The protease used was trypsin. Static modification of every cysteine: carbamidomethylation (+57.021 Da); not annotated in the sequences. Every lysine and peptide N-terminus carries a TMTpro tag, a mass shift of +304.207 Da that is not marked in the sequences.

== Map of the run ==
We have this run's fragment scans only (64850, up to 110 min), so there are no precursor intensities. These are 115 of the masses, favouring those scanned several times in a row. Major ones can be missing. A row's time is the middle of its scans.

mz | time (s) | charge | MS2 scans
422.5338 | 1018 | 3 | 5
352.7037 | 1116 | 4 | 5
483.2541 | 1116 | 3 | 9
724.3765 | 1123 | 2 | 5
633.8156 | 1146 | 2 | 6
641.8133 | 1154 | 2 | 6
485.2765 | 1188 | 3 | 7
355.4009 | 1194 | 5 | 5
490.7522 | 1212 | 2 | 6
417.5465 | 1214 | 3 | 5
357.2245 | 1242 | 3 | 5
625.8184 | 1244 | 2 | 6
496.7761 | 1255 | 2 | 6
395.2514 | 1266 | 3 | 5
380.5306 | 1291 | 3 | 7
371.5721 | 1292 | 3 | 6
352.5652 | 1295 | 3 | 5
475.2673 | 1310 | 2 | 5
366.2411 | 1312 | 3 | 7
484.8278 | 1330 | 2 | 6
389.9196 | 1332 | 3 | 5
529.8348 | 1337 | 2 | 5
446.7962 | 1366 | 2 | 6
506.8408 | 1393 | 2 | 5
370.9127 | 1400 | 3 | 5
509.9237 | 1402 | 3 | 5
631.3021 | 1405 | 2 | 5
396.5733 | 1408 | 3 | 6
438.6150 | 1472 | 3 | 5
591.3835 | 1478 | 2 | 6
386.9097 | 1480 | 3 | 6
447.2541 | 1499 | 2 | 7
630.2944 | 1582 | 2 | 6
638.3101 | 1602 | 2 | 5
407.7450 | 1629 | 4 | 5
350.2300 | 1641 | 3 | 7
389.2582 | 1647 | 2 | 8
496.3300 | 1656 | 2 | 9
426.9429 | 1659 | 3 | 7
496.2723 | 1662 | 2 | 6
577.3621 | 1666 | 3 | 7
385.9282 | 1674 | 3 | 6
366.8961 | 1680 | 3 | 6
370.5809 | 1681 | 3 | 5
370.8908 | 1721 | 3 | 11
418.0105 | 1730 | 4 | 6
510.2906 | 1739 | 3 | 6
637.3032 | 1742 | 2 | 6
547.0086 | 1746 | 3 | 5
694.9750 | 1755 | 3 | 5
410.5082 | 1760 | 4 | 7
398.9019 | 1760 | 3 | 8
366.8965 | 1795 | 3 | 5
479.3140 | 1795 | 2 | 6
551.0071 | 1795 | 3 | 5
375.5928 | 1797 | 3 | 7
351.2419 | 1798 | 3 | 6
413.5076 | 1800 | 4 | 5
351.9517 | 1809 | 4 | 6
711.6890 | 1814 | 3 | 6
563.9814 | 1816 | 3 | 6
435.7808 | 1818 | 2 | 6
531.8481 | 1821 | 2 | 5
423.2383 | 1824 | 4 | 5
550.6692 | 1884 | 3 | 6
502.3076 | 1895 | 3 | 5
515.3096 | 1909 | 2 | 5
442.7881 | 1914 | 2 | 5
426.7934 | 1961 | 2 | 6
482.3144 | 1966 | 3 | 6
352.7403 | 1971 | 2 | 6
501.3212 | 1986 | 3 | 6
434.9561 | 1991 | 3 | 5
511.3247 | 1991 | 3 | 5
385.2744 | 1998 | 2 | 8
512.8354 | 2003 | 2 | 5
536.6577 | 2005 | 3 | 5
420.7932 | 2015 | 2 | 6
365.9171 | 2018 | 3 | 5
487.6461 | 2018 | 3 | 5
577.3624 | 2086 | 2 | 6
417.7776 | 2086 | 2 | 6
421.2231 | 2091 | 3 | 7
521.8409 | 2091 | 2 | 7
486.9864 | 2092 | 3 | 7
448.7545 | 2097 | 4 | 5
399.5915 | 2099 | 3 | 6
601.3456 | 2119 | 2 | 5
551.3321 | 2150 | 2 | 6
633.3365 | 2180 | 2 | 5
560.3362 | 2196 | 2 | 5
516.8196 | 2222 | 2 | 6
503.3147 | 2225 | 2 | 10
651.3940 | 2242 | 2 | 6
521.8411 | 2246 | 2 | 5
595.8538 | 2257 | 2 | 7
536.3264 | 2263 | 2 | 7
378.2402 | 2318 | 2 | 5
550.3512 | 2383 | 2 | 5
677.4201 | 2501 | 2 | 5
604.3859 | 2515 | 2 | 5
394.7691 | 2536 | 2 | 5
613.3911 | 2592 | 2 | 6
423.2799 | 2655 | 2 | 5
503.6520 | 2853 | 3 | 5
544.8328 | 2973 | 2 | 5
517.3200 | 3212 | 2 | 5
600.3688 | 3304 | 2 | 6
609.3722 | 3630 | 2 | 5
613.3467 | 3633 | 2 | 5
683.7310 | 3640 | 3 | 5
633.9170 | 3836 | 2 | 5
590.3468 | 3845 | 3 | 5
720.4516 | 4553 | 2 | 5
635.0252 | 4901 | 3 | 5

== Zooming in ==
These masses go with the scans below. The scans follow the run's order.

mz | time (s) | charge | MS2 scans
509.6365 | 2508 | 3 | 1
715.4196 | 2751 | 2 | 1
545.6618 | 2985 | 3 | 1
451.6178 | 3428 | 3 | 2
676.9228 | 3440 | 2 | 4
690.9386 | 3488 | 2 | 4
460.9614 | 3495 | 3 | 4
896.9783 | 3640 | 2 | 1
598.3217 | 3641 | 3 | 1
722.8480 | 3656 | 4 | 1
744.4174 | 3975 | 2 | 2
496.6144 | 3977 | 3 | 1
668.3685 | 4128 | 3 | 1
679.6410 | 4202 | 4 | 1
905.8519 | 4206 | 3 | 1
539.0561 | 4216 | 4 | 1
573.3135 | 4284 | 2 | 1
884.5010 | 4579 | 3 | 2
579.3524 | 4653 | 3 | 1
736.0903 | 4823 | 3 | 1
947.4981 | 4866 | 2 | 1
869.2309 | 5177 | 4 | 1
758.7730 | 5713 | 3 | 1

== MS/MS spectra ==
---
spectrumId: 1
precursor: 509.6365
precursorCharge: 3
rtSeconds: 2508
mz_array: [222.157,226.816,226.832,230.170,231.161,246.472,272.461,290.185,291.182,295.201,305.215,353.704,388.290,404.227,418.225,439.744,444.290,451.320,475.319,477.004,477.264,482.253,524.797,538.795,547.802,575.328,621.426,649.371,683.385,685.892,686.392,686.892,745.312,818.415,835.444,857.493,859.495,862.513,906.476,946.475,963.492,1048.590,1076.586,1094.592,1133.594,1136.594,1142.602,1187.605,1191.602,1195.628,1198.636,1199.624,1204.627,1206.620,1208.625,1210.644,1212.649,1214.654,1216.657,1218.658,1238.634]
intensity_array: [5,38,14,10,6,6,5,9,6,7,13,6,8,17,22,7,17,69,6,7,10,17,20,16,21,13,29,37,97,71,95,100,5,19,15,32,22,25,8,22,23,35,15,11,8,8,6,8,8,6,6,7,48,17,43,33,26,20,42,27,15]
Shortlist:
- RMNEAGIK - 0.98
Matched peaks: 451.320 = y(1); 1048.590 = a(7); 621.426 = y(3); 963.492 = b(6); 946.475 = b(6)-NH3; 418.225 = b(4)^2; 524.797 = y(7)-H2O^2; 818.415 = b(4)-NH3; 482.253 = b(6)^2; 538.795 = b(7)^2; 1076.586 = b(7); 835.444 = b(4); 305.215 = whole tag; 575.328 = b(2)-NH3; 906.476 = b(5); 231.161 = b(1)^2; 353.704 = b(3)^2

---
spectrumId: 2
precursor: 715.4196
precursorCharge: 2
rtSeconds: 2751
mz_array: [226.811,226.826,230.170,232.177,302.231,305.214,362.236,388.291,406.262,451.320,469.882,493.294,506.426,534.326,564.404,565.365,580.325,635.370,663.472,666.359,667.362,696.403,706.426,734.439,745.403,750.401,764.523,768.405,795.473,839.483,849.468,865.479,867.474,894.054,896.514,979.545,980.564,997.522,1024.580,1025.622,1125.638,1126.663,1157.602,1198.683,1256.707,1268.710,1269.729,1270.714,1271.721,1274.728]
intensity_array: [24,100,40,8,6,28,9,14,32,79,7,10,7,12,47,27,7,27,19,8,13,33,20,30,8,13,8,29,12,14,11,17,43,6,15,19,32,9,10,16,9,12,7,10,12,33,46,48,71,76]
Shortlist:
- TQTVMNK - 0.99
Matched peaks: 451.320 = y(1); 696.403 = y(3); 406.262 = b(1); 734.439 = b(4); 305.214 = whole tag; 565.365 = y(2); 635.370 = b(3); 865.479 = b(5); 896.514 = y(5); 534.326 = b(2); 795.473 = y(4); 1024.580 = y(6)
Another precursor seems to contribute: TSSSTVIK, charge 2, m/z 715.94; its peaks: 493.294 = b(2); 564.404 = y(2); 580.325 = b(3); 663.472 = y(3); 667.362 = b(4); 764.523 = y(4); 768.405 = b(5); 867.474 = b(6); 980.564 = b(7); 1025.622 = y(7)

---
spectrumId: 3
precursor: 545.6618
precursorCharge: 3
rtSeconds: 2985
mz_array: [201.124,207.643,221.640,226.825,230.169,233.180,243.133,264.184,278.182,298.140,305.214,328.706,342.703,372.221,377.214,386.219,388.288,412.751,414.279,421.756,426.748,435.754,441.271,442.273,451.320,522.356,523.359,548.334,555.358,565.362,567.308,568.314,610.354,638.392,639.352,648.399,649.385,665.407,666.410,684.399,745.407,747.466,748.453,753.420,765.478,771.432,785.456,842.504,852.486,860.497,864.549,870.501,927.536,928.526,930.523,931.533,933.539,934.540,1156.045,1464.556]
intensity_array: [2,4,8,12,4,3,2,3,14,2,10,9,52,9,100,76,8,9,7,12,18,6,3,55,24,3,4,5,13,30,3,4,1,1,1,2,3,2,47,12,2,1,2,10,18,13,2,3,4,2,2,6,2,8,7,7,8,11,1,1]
Shortlist:
- HLESVVTNK - 0.99
Matched peaks: 377.214 = b(4)-H2O^2; 386.219 = b(4)^2; 442.273 = b(1); 342.703 = b(3)^2; 666.410 = y(3); 565.362 = y(2); 451.320 = y(1); 426.748 = b(5)-H2O^2; 765.478 = y(4); 278.182 = b(2)^2; 555.358 = b(2); 771.432 = b(4); 684.399 = b(3); 753.420 = b(4)-H2O; 305.214 = whole tag; 221.640 = b(1)^2; 414.279 = a(1); 870.501 = b(5); 435.754 = b(5)^2; 548.334 = y(2)-NH3; 852.486 = b(5)-H2O; 649.385 = y(3)-NH3; 842.504 = a(5); 748.453 = y(4)-NH3; 243.133 = internal LE; 864.549 = y(5); 648.399 = y(3)-H2O; 201.124 = internal VT; 747.466 = y(4)-H2O

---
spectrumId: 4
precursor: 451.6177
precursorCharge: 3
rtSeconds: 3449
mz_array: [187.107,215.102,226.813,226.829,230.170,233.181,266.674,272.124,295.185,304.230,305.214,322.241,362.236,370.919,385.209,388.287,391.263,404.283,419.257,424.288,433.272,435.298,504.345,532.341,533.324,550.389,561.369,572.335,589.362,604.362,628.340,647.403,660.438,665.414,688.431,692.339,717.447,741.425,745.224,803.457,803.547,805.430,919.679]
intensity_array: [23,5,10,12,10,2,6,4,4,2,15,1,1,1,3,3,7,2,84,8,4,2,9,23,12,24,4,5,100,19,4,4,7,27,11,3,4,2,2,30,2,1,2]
Shortlist:
- NLGVDVK - 0.95
Matched peaks: 589.362 = b(3); 419.257 = b(1); 803.457 = b(5); 665.414 = y(3); 550.389 = y(2); 532.341 = b(2); 187.107 = internal VD-CO; 305.214 = whole tag; 688.431 = b(4); 504.345 = a(2); 660.438 = a(4); 391.263 = a(1); 215.102 = internal VD; 572.335 = b(3)-NH3; 272.124 = internal GVD; 647.403 = y(3)-H2O; 561.369 = a(3); 385.209 = internal LGVD

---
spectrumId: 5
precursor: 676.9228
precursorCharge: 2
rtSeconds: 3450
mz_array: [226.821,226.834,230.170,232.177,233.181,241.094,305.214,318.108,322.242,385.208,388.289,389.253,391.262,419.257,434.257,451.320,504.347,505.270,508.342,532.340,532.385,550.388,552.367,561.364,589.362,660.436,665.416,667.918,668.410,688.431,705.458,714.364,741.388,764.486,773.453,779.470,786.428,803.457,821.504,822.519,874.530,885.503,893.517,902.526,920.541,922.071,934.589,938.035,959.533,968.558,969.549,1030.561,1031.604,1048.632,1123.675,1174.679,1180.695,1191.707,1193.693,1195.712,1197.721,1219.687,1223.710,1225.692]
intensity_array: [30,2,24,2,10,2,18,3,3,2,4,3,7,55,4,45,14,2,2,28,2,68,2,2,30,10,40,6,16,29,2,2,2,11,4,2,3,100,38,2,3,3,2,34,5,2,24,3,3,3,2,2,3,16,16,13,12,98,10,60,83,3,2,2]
Same neutral mass as scan 4, at another charge and at about the same time. Recurring here: that scan's b(1), b(2), b(3), b(4), b(5), y(2) and y(3).
Shortlist:
- NLGVDVK - 0.99
Matched peaks: 803.457 = b(5); 550.388 = y(2); 419.257 = b(1); 451.320 = y(1); 665.416 = y(3); 821.504 = y(5); 902.526 = b(6); 589.362 = b(3); 688.431 = b(4); 532.340 = b(2); 934.589 = y(6); 305.214 = whole tag; 668.410 = precursor-NH3^2; 504.347 = a(2); 764.486 = y(4); 660.436 = a(4); 391.262 = a(1); 667.918 = precursor-H2O^2; 874.530 = a(6); 885.503 = b(6)-NH3; 786.428 = b(5)-NH3; 385.208 = internal LGVD; 561.364 = a(3)

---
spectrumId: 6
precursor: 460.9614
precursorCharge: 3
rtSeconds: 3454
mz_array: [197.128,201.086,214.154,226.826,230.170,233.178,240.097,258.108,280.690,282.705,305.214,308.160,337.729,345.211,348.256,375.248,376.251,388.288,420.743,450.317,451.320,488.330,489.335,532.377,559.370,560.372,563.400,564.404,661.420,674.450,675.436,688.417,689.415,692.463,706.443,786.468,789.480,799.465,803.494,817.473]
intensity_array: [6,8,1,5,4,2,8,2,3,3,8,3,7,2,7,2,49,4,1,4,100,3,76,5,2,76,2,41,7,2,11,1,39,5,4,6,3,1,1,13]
Shortlist:
- AIAEQLK - 0.98
Matched peaks: 451.320 = y(1); 560.372 = b(3); 489.335 = b(2); 376.251 = b(1); 564.404 = y(2); 689.415 = b(4); 817.473 = b(5); 675.436 = y(3)-NH3; 201.086 = internal AE; 305.214 = whole tag; 240.097 = internal EQ-H2O; 348.256 = a(1); 661.420 = a(4); 692.463 = y(3); 532.377 = a(3); 789.480 = a(5); 282.705 = y(2)^2; 258.108 = internal EQ; 674.450 = y(3)-H2O; 799.465 = b(5)-H2O; 803.494 = y(4)-H2O

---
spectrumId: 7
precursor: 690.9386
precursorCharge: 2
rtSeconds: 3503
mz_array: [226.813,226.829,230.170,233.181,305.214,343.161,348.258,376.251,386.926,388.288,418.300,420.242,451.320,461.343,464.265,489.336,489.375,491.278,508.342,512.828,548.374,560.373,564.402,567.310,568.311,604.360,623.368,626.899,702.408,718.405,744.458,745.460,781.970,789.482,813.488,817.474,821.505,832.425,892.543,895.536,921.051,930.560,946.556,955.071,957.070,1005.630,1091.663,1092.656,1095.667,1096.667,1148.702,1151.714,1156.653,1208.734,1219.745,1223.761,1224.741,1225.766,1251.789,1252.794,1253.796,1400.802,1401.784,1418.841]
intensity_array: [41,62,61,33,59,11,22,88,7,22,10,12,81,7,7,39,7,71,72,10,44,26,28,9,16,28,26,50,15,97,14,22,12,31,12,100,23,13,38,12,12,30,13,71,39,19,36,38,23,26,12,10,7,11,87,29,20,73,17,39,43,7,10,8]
Same neutral mass as scan 6, in a different charge state. Recurring here: scan 6's b(1), b(2), b(3), b(5), y(1) and y(2).
Shortlist:
- AIAEQLK - 0.95
Matched peaks: 817.474 = b(5); 376.251 = b(1); 451.320 = y(1); 305.214 = whole tag; 489.336 = b(2); 892.543 = y(5); 789.482 = a(5); 930.560 = b(6); 564.402 = y(2); 560.373 = b(3); 821.505 = y(4); 348.258 = a(1); 1005.630 = y(6); 461.343 = a(2)
Another precursor seems to contribute: ADLNVPVKDGK, charge 3, m/z 690.09; its peaks: 491.278 = b(2); 508.342 = y(2); 604.360 = b(3); 623.368 = y(3); 718.405 = b(4); 1251.789 = y(6)

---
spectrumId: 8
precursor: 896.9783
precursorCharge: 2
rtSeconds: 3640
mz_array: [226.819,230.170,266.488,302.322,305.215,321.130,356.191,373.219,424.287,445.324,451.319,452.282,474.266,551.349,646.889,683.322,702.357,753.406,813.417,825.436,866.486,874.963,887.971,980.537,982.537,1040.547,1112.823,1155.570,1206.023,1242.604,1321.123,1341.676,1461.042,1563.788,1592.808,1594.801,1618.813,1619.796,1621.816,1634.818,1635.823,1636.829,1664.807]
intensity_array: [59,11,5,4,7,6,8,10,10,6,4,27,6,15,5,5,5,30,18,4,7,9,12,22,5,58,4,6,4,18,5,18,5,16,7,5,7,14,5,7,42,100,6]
Shortlist:
- FVSDLNPQNTPTR - 0.99
Matched peaks: 1040.547 = y(9); 753.406 = b(4); 452.282 = b(1); 980.537 = b(6); 813.417 = y(7); 1242.604 = y(11); 1341.676 = y(12); 551.349 = b(2); 887.971 = precursor-H2O^2; 424.287 = a(1); 373.219 = y(3); 356.191 = y(3)-NH3; 866.486 = b(5); 305.215 = whole tag; 474.266 = y(4); 1155.570 = y(10)

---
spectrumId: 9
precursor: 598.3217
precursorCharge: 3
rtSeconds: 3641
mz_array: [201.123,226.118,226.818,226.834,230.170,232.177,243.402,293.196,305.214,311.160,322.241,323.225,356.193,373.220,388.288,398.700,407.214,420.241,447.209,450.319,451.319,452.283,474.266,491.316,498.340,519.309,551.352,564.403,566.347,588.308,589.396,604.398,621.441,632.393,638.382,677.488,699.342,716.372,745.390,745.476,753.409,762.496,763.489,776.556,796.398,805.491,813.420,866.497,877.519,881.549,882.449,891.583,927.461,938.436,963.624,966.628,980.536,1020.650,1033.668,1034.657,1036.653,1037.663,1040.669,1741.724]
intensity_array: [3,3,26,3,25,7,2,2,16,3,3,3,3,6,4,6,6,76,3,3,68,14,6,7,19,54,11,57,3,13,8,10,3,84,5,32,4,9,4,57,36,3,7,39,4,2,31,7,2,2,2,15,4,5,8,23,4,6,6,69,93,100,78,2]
The same neutral mass as scan 8, at another charge and at about the same time. Shared peaks include scan 8's b(1), b(2), b(4), b(5), b(6), y(3), y(4) and y(7).
Shortlist:
- FVSDLNPQNTPTR - 0.90
Matched peaks: 753.409 = b(4); 813.420 = y(7); 305.214 = whole tag; 452.283 = b(1); 588.308 = y(5); 551.352 = b(2); 716.372 = y(6); 866.497 = b(5); 407.214 = y(7)^2; 398.700 = y(7)-NH3^2; 373.220 = y(3); 474.266 = y(4); 638.382 = b(3); 699.342 = y(6)-NH3; 796.398 = y(7)-NH3; 927.461 = y(8); 980.536 = b(6); 356.193 = y(3)-NH3

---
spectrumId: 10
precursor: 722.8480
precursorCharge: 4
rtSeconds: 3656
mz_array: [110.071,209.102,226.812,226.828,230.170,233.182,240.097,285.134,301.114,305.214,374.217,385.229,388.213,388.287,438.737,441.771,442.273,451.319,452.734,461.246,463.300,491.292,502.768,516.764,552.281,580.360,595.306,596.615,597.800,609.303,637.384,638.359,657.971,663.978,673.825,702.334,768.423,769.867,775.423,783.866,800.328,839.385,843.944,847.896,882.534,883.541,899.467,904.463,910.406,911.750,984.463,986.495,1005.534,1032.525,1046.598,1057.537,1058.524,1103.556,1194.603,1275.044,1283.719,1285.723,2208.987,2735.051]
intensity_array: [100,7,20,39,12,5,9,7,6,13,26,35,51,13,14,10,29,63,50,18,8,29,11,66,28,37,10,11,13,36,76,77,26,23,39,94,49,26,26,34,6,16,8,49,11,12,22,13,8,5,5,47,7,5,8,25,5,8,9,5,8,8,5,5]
Shortlist:
- WFHEQANEGYQHASMMGEK - 0.99
Matched peaks: 110.071 = immonium H; 702.334 = b(9)^2; 638.359 = b(2); 637.384 = y(3); 516.764 = b(5)^2; 451.319 = y(1); 388.213 = b(3)^2; 452.734 = b(4)^2; 847.896 = b(11)^2; 768.423 = y(4); 986.495 = y(6); 673.825 = b(8)^2; 580.360 = y(2); 609.303 = b(7)^2; 783.866 = b(10)^2; 491.292 = b(1); 552.281 = b(6)^2; 775.423 = b(3); 1057.537 = y(7); 663.978 = b(14)^3; 899.467 = y(5); 839.385 = b(11)-NH3^2; 305.214 = whole tag; 904.463 = b(4); 597.800 = y(8)^2; 1194.603 = y(8); 463.300 = a(1); 1103.556 = b(6); 209.102 = internal HA; 285.134 = internal FH; 301.114 = internal NEG; 1032.525 = b(5)

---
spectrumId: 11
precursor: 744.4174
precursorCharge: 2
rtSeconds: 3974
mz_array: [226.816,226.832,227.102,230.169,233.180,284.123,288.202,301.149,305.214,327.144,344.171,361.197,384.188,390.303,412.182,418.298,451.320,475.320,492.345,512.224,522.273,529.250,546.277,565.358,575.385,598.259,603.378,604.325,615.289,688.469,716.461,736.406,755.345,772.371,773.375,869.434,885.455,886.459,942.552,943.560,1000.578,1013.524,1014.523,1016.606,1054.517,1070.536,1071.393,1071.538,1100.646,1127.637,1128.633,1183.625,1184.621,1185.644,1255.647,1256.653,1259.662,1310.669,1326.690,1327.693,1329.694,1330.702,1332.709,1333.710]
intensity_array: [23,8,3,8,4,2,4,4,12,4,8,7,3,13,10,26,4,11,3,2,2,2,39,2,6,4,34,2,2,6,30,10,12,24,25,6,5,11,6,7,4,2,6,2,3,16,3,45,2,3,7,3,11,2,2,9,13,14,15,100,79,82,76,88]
Shortlist:
- LGQLPEGQWR - 0.99
Matched peaks: 546.277 = y(4); 603.378 = b(3); 716.461 = b(4); 418.298 = b(1); 773.375 = y(6)+i; 772.371 = y(6); 1070.536 = y(9); 390.303 = a(1); 305.214 = whole tag; 755.345 = y(6)-NH3; 475.320 = b(2); 412.182 = internal PEGQ; 344.171 = y(2)-NH3; 943.560 = b(6)+i; 361.197 = y(2); 575.385 = a(3); 688.469 = a(4); 942.552 = b(6); 885.455 = y(7); 598.259 = internal PEGQW; 1127.637 = b(8); 1013.524 = y(8); 284.123 = internal PEG; 529.250 = y(4)-NH3

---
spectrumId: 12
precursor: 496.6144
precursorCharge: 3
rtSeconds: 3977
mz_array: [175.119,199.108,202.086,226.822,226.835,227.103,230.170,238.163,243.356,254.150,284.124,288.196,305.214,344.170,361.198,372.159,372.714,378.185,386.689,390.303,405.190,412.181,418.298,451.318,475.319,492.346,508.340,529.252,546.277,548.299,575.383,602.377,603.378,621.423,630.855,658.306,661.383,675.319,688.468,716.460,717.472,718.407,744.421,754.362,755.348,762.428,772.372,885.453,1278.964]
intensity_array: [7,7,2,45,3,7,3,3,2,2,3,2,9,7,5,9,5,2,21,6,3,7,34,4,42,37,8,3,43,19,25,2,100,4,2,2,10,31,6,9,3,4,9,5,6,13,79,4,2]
Same neutral mass as scan 11, in a different charge state and at about the same time. The peaks in common include that scan's b(1), b(2), b(3), b(4), y(2), y(4), y(6) and y(7).
Shortlist:
- LGQLPEGQWR - 0.99
Matched peaks: 603.378 = b(3); 772.372 = y(6); 546.277 = y(4); 475.319 = b(2); 418.298 = b(1); 675.319 = y(5); 575.383 = a(3); 386.689 = y(6)^2; 744.421 = precursor^2; 716.460 = b(4); 305.214 = whole tag; 344.170 = y(2)-NH3; 412.181 = internal PEGQ; 227.103 = internal PE; 175.119 = y(1); 199.108 = internal PE-CO; 755.348 = y(6)-NH3; 390.303 = a(1); 688.468 = a(4); 754.362 = y(6)-H2O; 361.198 = y(2); 885.453 = y(7); 529.252 = y(4)-NH3; 284.124 = internal PEG

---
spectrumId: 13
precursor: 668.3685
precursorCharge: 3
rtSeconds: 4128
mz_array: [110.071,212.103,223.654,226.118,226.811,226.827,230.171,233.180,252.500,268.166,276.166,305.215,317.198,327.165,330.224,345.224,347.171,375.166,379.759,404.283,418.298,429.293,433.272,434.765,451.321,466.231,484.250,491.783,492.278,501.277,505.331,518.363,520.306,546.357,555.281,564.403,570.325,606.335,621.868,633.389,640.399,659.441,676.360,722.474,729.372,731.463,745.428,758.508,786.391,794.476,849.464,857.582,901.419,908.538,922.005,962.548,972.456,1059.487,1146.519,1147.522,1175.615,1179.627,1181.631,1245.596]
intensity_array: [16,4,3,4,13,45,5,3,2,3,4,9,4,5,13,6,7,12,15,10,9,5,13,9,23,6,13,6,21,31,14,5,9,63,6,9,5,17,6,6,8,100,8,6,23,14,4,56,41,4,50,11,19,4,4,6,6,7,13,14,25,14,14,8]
Shortlist:
- GAILVVSSADGPMPQTR - 0.99
Matched peaks: 659.441 = b(4); 546.357 = b(3); 758.508 = b(5); 786.391 = y(7); 501.277 = y(4); 729.372 = y(6); 901.419 = y(8); 1147.522 = y(11)+i; 1146.519 = y(11); 484.250 = y(4)-NH3; 433.272 = b(2); 857.582 = b(6); 305.215 = whole tag; 1245.596 = y(12); 1059.487 = y(10); 972.456 = y(9); 327.165 = internal PQT; 518.363 = a(3); 276.166 = y(2); 226.118 = internal PQ

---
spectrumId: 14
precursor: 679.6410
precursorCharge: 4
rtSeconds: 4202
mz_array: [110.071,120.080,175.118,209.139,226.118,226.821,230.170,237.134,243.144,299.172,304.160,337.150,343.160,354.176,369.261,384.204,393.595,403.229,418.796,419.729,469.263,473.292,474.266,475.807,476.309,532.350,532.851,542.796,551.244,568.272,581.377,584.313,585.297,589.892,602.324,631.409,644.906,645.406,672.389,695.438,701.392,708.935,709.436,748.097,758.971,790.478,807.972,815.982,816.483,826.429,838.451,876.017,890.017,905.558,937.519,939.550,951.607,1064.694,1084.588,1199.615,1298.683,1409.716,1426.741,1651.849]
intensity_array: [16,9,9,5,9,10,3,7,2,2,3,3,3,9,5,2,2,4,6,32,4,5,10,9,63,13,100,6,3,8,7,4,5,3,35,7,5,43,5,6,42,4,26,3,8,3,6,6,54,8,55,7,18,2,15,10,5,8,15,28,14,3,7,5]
Shortlist:
- KVDLPQQVDFVHVQAVER - 0.99
Matched peaks: 532.851 = b(4)^2; 476.309 = b(3)^2; 838.451 = y(7); 816.483 = b(9)^2; 645.406 = b(6)^2; 701.392 = y(6); 602.324 = y(5); 419.729 = y(7)^2; 1199.615 = y(10); 709.436 = b(7)^2; 890.017 = b(10)^2; 110.071 = immonium H; 937.519 = y(8); 1084.588 = y(9); 1298.683 = y(11); 939.550 = b(11)^2; 474.266 = y(4); 120.080 = immonium F; 226.118 = internal PQ; 175.118 = y(1); 354.176 = internal PQQ; 568.272 = internal PQQVD; 1064.694 = b(4); 758.971 = b(8)^2; 826.429 = y(14)^2; 581.377 = b(5)^2; 1426.741 = y(12); 237.134 = internal VH; 807.972 = b(9)-NH3^2; 418.796 = b(2)^2; 542.796 = y(9)^2; 951.607 = b(3); 672.389 = b(12)^3; 1651.849 = y(14); 369.261 = b(1)^2; 585.297 = y(5)-NH3; 209.139 = internal VH-CO; 469.263 = y(8)^2; 403.229 = y(3); 584.313 = y(5)-H2O; 343.160 = internal QVD; 748.097 = b(14)^3; 304.160 = y(2); 1409.716 = y(12)-NH3; 299.172 = internal VQA; 384.204 = internal FVH

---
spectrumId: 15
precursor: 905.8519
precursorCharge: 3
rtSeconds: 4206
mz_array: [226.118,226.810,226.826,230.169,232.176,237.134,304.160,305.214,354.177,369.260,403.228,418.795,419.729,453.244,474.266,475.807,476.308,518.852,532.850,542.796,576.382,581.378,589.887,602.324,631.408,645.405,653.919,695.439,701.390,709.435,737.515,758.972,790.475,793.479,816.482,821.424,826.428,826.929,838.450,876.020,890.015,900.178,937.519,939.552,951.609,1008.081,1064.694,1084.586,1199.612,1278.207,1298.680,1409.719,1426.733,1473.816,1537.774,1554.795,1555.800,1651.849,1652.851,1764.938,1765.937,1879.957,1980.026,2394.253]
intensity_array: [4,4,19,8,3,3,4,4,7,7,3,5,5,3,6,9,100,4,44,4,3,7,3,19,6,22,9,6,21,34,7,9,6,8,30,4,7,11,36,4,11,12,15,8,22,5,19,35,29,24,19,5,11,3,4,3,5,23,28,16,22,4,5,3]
Same neutral mass as scan 14, at another charge and at about the same time. Recurring here: scan 14's y(8), y(9), y(9)^2, y(10), y(11), y(12), y(14) and y(14)^2.
Shortlist:
- KVDLPQQVDFVHVQAVER - 0.99
Matched peaks: 476.308 = b(3)^2; 532.850 = b(4)^2; 838.450 = y(7); 1084.586 = y(9); 709.435 = b(7)^2; 816.482 = b(9)^2; 1199.612 = y(10); 1652.851 = y(14)+i; 1651.849 = y(14); 951.609 = b(3); 1765.937 = y(15)+i; 645.405 = b(6)^2; 701.390 = y(6); 1298.680 = y(11); 602.324 = y(5); 1064.694 = b(4); 1764.938 = y(15); 937.519 = y(8); 900.178 = precursor-NH3^3; 890.015 = b(10)^2; 1426.733 = y(12); 826.929 = y(14)^2+i; 758.972 = b(8)^2; 939.552 = b(11)^2; 354.177 = internal PQQ; 826.428 = y(14)^2; 581.378 = b(5)^2; 737.515 = b(1); 369.260 = b(1)^2; 474.266 = y(4); 418.795 = b(2)^2; 419.729 = y(7)^2; 1409.719 = y(12)-NH3; 1555.800 = y(13)+i; 1008.081 = b(12)^2; 1879.957 = y(16); 305.214 = whole tag; 304.160 = y(2); 821.424 = y(7)-NH3; 542.796 = y(9)^2; 226.118 = internal PQ; 1537.774 = y(13)-NH3; 453.244 = internal PQQV; 403.228 = y(3); 1554.795 = y(13); 237.134 = internal VH

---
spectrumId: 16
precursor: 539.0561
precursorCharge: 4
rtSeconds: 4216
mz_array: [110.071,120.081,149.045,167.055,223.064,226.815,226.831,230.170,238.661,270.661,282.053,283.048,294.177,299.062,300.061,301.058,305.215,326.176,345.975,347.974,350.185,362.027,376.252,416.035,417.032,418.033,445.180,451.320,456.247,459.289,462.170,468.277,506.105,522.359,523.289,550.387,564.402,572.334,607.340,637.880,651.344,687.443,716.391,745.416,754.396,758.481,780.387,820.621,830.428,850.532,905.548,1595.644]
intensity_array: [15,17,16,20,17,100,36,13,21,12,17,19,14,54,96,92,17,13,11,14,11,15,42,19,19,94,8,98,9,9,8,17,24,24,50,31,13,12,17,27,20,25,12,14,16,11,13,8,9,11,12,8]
Shortlist:
- AM[Oxidation]QEVLQQFAHVK - 0.99
Matched peaks: 451.320 = y(1); 523.289 = b(2); 376.252 = b(1); 550.387 = y(2); 637.880 = y(8)^2; 687.443 = y(3); 651.344 = b(3); 305.215 = whole tag; 120.081 = immonium F; 110.071 = immonium H; 780.387 = b(4); 716.391 = b(4)-CH4SO; 905.548 = y(5); 758.481 = y(4); 459.289 = b(2)-CH4SO

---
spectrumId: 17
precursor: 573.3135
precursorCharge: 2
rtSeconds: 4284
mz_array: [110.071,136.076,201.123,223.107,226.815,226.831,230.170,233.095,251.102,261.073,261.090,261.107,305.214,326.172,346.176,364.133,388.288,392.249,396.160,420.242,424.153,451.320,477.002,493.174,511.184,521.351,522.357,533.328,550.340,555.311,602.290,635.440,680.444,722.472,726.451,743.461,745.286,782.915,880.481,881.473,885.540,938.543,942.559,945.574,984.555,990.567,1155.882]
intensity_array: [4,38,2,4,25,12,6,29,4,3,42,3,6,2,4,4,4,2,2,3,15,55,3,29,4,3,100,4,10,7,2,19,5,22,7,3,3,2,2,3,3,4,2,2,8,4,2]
Shortlist: no reliable match

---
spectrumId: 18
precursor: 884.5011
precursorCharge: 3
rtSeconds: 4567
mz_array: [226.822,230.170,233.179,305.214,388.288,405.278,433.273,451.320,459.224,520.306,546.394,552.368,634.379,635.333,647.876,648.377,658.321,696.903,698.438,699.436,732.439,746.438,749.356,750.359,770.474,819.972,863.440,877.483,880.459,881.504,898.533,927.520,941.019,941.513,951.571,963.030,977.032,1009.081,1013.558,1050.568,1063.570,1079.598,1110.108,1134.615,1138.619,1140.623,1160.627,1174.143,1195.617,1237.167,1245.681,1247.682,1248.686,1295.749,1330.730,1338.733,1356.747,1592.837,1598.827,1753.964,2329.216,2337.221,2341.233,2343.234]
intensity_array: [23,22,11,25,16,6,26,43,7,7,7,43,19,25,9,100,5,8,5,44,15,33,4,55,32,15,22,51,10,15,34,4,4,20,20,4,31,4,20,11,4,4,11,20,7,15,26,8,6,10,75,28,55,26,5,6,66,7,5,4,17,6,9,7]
Shortlist:
- QSDDLKPVFDQAFTK - 0.99
Matched peaks: 648.377 = b(6)^2; 1356.747 = y(9); 750.359 = b(4); 877.483 = b(10)^2; 699.436 = y(3); 552.368 = y(2); 451.320 = y(1); 898.533 = y(5); 746.438 = b(8)^2; 770.474 = y(4); 977.032 = b(12)^2; 433.273 = b(1); 1160.627 = y(7); 1295.749 = b(6); 635.333 = b(3); 305.214 = whole tag; 863.440 = b(5); 941.513 = b(11)^2; 951.571 = y(11)^2; 1013.558 = y(6); 819.972 = b(9)^2; 881.504 = y(5)-NH3; 1110.108 = y(14)^2; 1050.568 = b(13)^2; 696.903 = b(7)^2; 546.394 = internal LK; 459.224 = internal PVFD; 520.306 = b(2); 1338.733 = y(9)-H2O; 405.278 = a(1); 658.321 = internal PVFDQA; 1753.964 = b(10); 1009.081 = y(12)^2

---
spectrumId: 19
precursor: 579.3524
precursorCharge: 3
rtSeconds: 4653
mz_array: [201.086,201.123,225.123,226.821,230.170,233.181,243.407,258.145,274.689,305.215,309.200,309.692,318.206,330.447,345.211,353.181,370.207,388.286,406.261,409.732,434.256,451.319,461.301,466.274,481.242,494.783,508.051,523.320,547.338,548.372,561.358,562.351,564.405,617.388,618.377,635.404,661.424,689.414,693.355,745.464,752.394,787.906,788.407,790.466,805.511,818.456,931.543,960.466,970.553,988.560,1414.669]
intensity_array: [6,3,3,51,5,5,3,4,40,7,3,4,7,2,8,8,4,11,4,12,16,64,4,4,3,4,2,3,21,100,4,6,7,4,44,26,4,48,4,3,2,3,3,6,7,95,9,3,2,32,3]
Shortlist:
- EIAAELGLSPK - 0.99
Matched peaks: 548.372 = y(2); 818.456 = b(5); 451.319 = y(1); 689.414 = b(4); 618.377 = b(3); 274.689 = y(2)^2; 988.560 = b(7); 635.404 = y(3); 547.338 = b(2); 434.256 = b(1); 931.543 = b(6); 805.511 = y(5); 305.215 = whole tag; 318.206 = y(3)^2; 201.086 = internal AE; 790.466 = a(5); 309.692 = y(3)-NH3^2; 258.145 = internal GLS; 406.261 = a(1); 661.424 = a(4); 617.388 = y(3)-H2O; 201.123 = internal LS; 309.200 = y(3)-H2O^2; 970.553 = b(7)-H2O

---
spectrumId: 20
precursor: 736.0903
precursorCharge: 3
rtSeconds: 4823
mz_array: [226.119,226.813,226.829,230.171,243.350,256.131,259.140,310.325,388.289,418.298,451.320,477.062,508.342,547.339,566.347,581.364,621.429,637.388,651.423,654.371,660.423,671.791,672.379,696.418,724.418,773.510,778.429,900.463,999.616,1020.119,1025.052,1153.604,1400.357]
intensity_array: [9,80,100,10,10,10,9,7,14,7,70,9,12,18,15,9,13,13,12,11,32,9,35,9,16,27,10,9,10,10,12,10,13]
Shortlist:
- LELLPGAINEQSADK - 0.99
Matched peaks: 451.320 = y(1); 660.423 = b(3); 773.510 = b(4); 547.339 = b(2); 724.418 = y(4); 566.347 = y(2); 637.388 = y(3); 226.119 = internal PGA; 418.298 = b(1)

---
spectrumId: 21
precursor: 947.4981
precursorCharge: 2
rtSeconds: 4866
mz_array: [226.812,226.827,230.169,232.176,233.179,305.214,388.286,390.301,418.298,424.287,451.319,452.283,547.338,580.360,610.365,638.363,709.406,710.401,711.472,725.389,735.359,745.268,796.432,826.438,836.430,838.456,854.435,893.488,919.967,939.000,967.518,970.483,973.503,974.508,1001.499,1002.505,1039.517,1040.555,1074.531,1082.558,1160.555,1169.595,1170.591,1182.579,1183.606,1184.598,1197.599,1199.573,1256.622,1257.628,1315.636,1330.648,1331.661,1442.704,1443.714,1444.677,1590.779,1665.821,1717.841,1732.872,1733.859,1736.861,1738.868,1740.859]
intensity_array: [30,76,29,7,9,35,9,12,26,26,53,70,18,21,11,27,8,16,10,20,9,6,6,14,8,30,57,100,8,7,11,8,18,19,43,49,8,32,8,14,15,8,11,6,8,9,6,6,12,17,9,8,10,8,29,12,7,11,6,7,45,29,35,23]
Shortlist:
- FWSEFPSEEK - 0.99
Matched peaks: 893.488 = y(5); 452.283 = b(1); 854.435 = b(4); 451.319 = y(1); 1002.505 = b(5)+i; 1001.499 = b(5); 305.214 = whole tag; 1040.555 = y(6); 638.363 = b(2); 424.287 = a(1); 580.360 = y(2); 725.389 = b(3); 974.508 = a(5)+i; 973.503 = a(5); 1257.628 = y(8)+i; 826.438 = a(4); 1256.622 = y(8); 1170.591 = y(7)+i; 610.365 = a(2); 709.406 = y(3); 836.430 = b(4)-H2O; 1169.595 = y(7); 1442.704 = y(9); 796.432 = y(4)

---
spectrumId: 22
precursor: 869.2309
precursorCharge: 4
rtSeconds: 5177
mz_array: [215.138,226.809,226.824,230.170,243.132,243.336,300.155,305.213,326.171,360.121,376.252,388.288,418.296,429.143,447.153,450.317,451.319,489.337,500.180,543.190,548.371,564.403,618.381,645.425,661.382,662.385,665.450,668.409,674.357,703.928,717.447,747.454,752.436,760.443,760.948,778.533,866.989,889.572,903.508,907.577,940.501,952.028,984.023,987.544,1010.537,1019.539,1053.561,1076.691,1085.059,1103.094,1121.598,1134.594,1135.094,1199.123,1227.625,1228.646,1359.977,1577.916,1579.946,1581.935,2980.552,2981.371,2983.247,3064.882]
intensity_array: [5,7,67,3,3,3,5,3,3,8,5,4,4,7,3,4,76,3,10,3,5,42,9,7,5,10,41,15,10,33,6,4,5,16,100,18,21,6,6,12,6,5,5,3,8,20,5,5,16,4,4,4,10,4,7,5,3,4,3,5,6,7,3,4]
Shortlist:
- ALEVADKANPDM[Oxidation]SAMVEGIELTLK - 0.70
- none of these - 0.30
Matched peaks: 760.948 = b(9)^2; 451.319 = y(1); 564.403 = y(2); 665.450 = y(3); 703.928 = b(8)^2; 866.989 = b(11)^2; 1019.539 = b(14)^2; 778.533 = y(4); 1085.059 = b(15)^2; 668.409 = b(7)^2; 907.577 = y(5); 1135.094 = b(16)^2+i; 618.381 = b(3); 1010.537 = b(14)-H2O^2; 360.121 = internal PDM[Oxidation]; 1227.625 = b(18)^2; 940.501 = b(12)^2; 717.447 = b(4); 889.572 = y(5)-H2O; 903.508 = b(6); 984.023 = b(13)^2; 300.155 = internal EVA; 752.436 = b(9)-NH3^2; 215.138 = internal LT; 376.252 = b(1); 1134.594 = b(16)^2; 1199.123 = b(17)^2; 489.337 = b(2); 447.153 = internal PDM[Oxidation]S; 305.213 = whole tag; 243.132 = internal LE

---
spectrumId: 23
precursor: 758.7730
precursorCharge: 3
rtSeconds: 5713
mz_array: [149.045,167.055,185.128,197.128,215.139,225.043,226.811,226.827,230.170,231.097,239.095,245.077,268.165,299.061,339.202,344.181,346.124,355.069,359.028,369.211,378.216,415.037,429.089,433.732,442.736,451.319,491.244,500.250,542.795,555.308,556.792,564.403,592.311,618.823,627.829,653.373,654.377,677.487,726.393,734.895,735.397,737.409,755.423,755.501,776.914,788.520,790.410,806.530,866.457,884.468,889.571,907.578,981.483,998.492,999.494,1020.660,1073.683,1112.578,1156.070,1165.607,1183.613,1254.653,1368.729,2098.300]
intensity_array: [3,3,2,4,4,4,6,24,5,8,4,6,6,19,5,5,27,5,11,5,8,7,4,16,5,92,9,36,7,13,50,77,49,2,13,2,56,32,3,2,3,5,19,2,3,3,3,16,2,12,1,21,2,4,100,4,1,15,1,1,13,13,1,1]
Shortlist:
- SYVTEDIAALTELIK - 0.99
Matched peaks: 999.494 = b(6); 451.319 = y(1); 564.403 = y(2); 654.377 = b(3); 677.487 = y(3); 346.124 = internal TED; 907.578 = y(5); 755.423 = b(4); 806.530 = y(4); 1112.578 = b(7); 1183.613 = b(8); 1254.653 = b(9); 555.308 = b(2); 884.468 = b(5); 231.097 = internal TE; 245.077 = internal ED; 737.409 = b(4)-H2O; 344.181 = internal LTE; 1020.660 = y(6); 197.128 = internal LT-H2O; 215.139 = internal LT; 788.520 = y(4)-H2O; 185.128 = internal IA; 866.457 = b(5)-H2O; 981.483 = b(6)-H2O; 1165.607 = b(8)-H2O; 889.571 = y(5)-H2O; 1073.683 = y(7)-H2O

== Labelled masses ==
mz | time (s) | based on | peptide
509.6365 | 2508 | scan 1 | RMNEAGIK
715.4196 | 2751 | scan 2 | TQTVMNK
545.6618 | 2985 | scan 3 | HLESVVTNK
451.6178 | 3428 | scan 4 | NLGVDVK
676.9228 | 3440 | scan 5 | NLGVDVK
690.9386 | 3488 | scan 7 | AIAEQLK
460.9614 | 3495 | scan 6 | AIAEQLK
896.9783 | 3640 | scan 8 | FVSDLNPQNTPTR
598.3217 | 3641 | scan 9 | FVSDLNPQNTPTR
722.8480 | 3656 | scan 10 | WFHEQANEGYQHASMMGEK
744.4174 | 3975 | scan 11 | LGQLPEGQWR
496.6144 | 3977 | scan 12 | LGQLPEGQWR
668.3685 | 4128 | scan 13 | GAILVVSSADGPMPQTR
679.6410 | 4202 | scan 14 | KVDLPQQVDFVHVQAVER
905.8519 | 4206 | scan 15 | KVDLPQQVDFVHVQAVER
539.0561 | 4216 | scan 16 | AM[Oxidation]QEVLQQFAHVK
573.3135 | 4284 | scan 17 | no label
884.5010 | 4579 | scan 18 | QSDDLKPVFDQAFTK
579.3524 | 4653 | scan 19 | EIAAELGLSPK
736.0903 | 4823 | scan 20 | LELLPGAINEQSADK
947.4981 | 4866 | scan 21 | FWSEFPSEEK
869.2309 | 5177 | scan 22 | ALEVADKANPDM[Oxidation]SAMVEGIELTLK (uncertain)
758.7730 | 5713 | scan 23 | SYVTEDIAALTELIK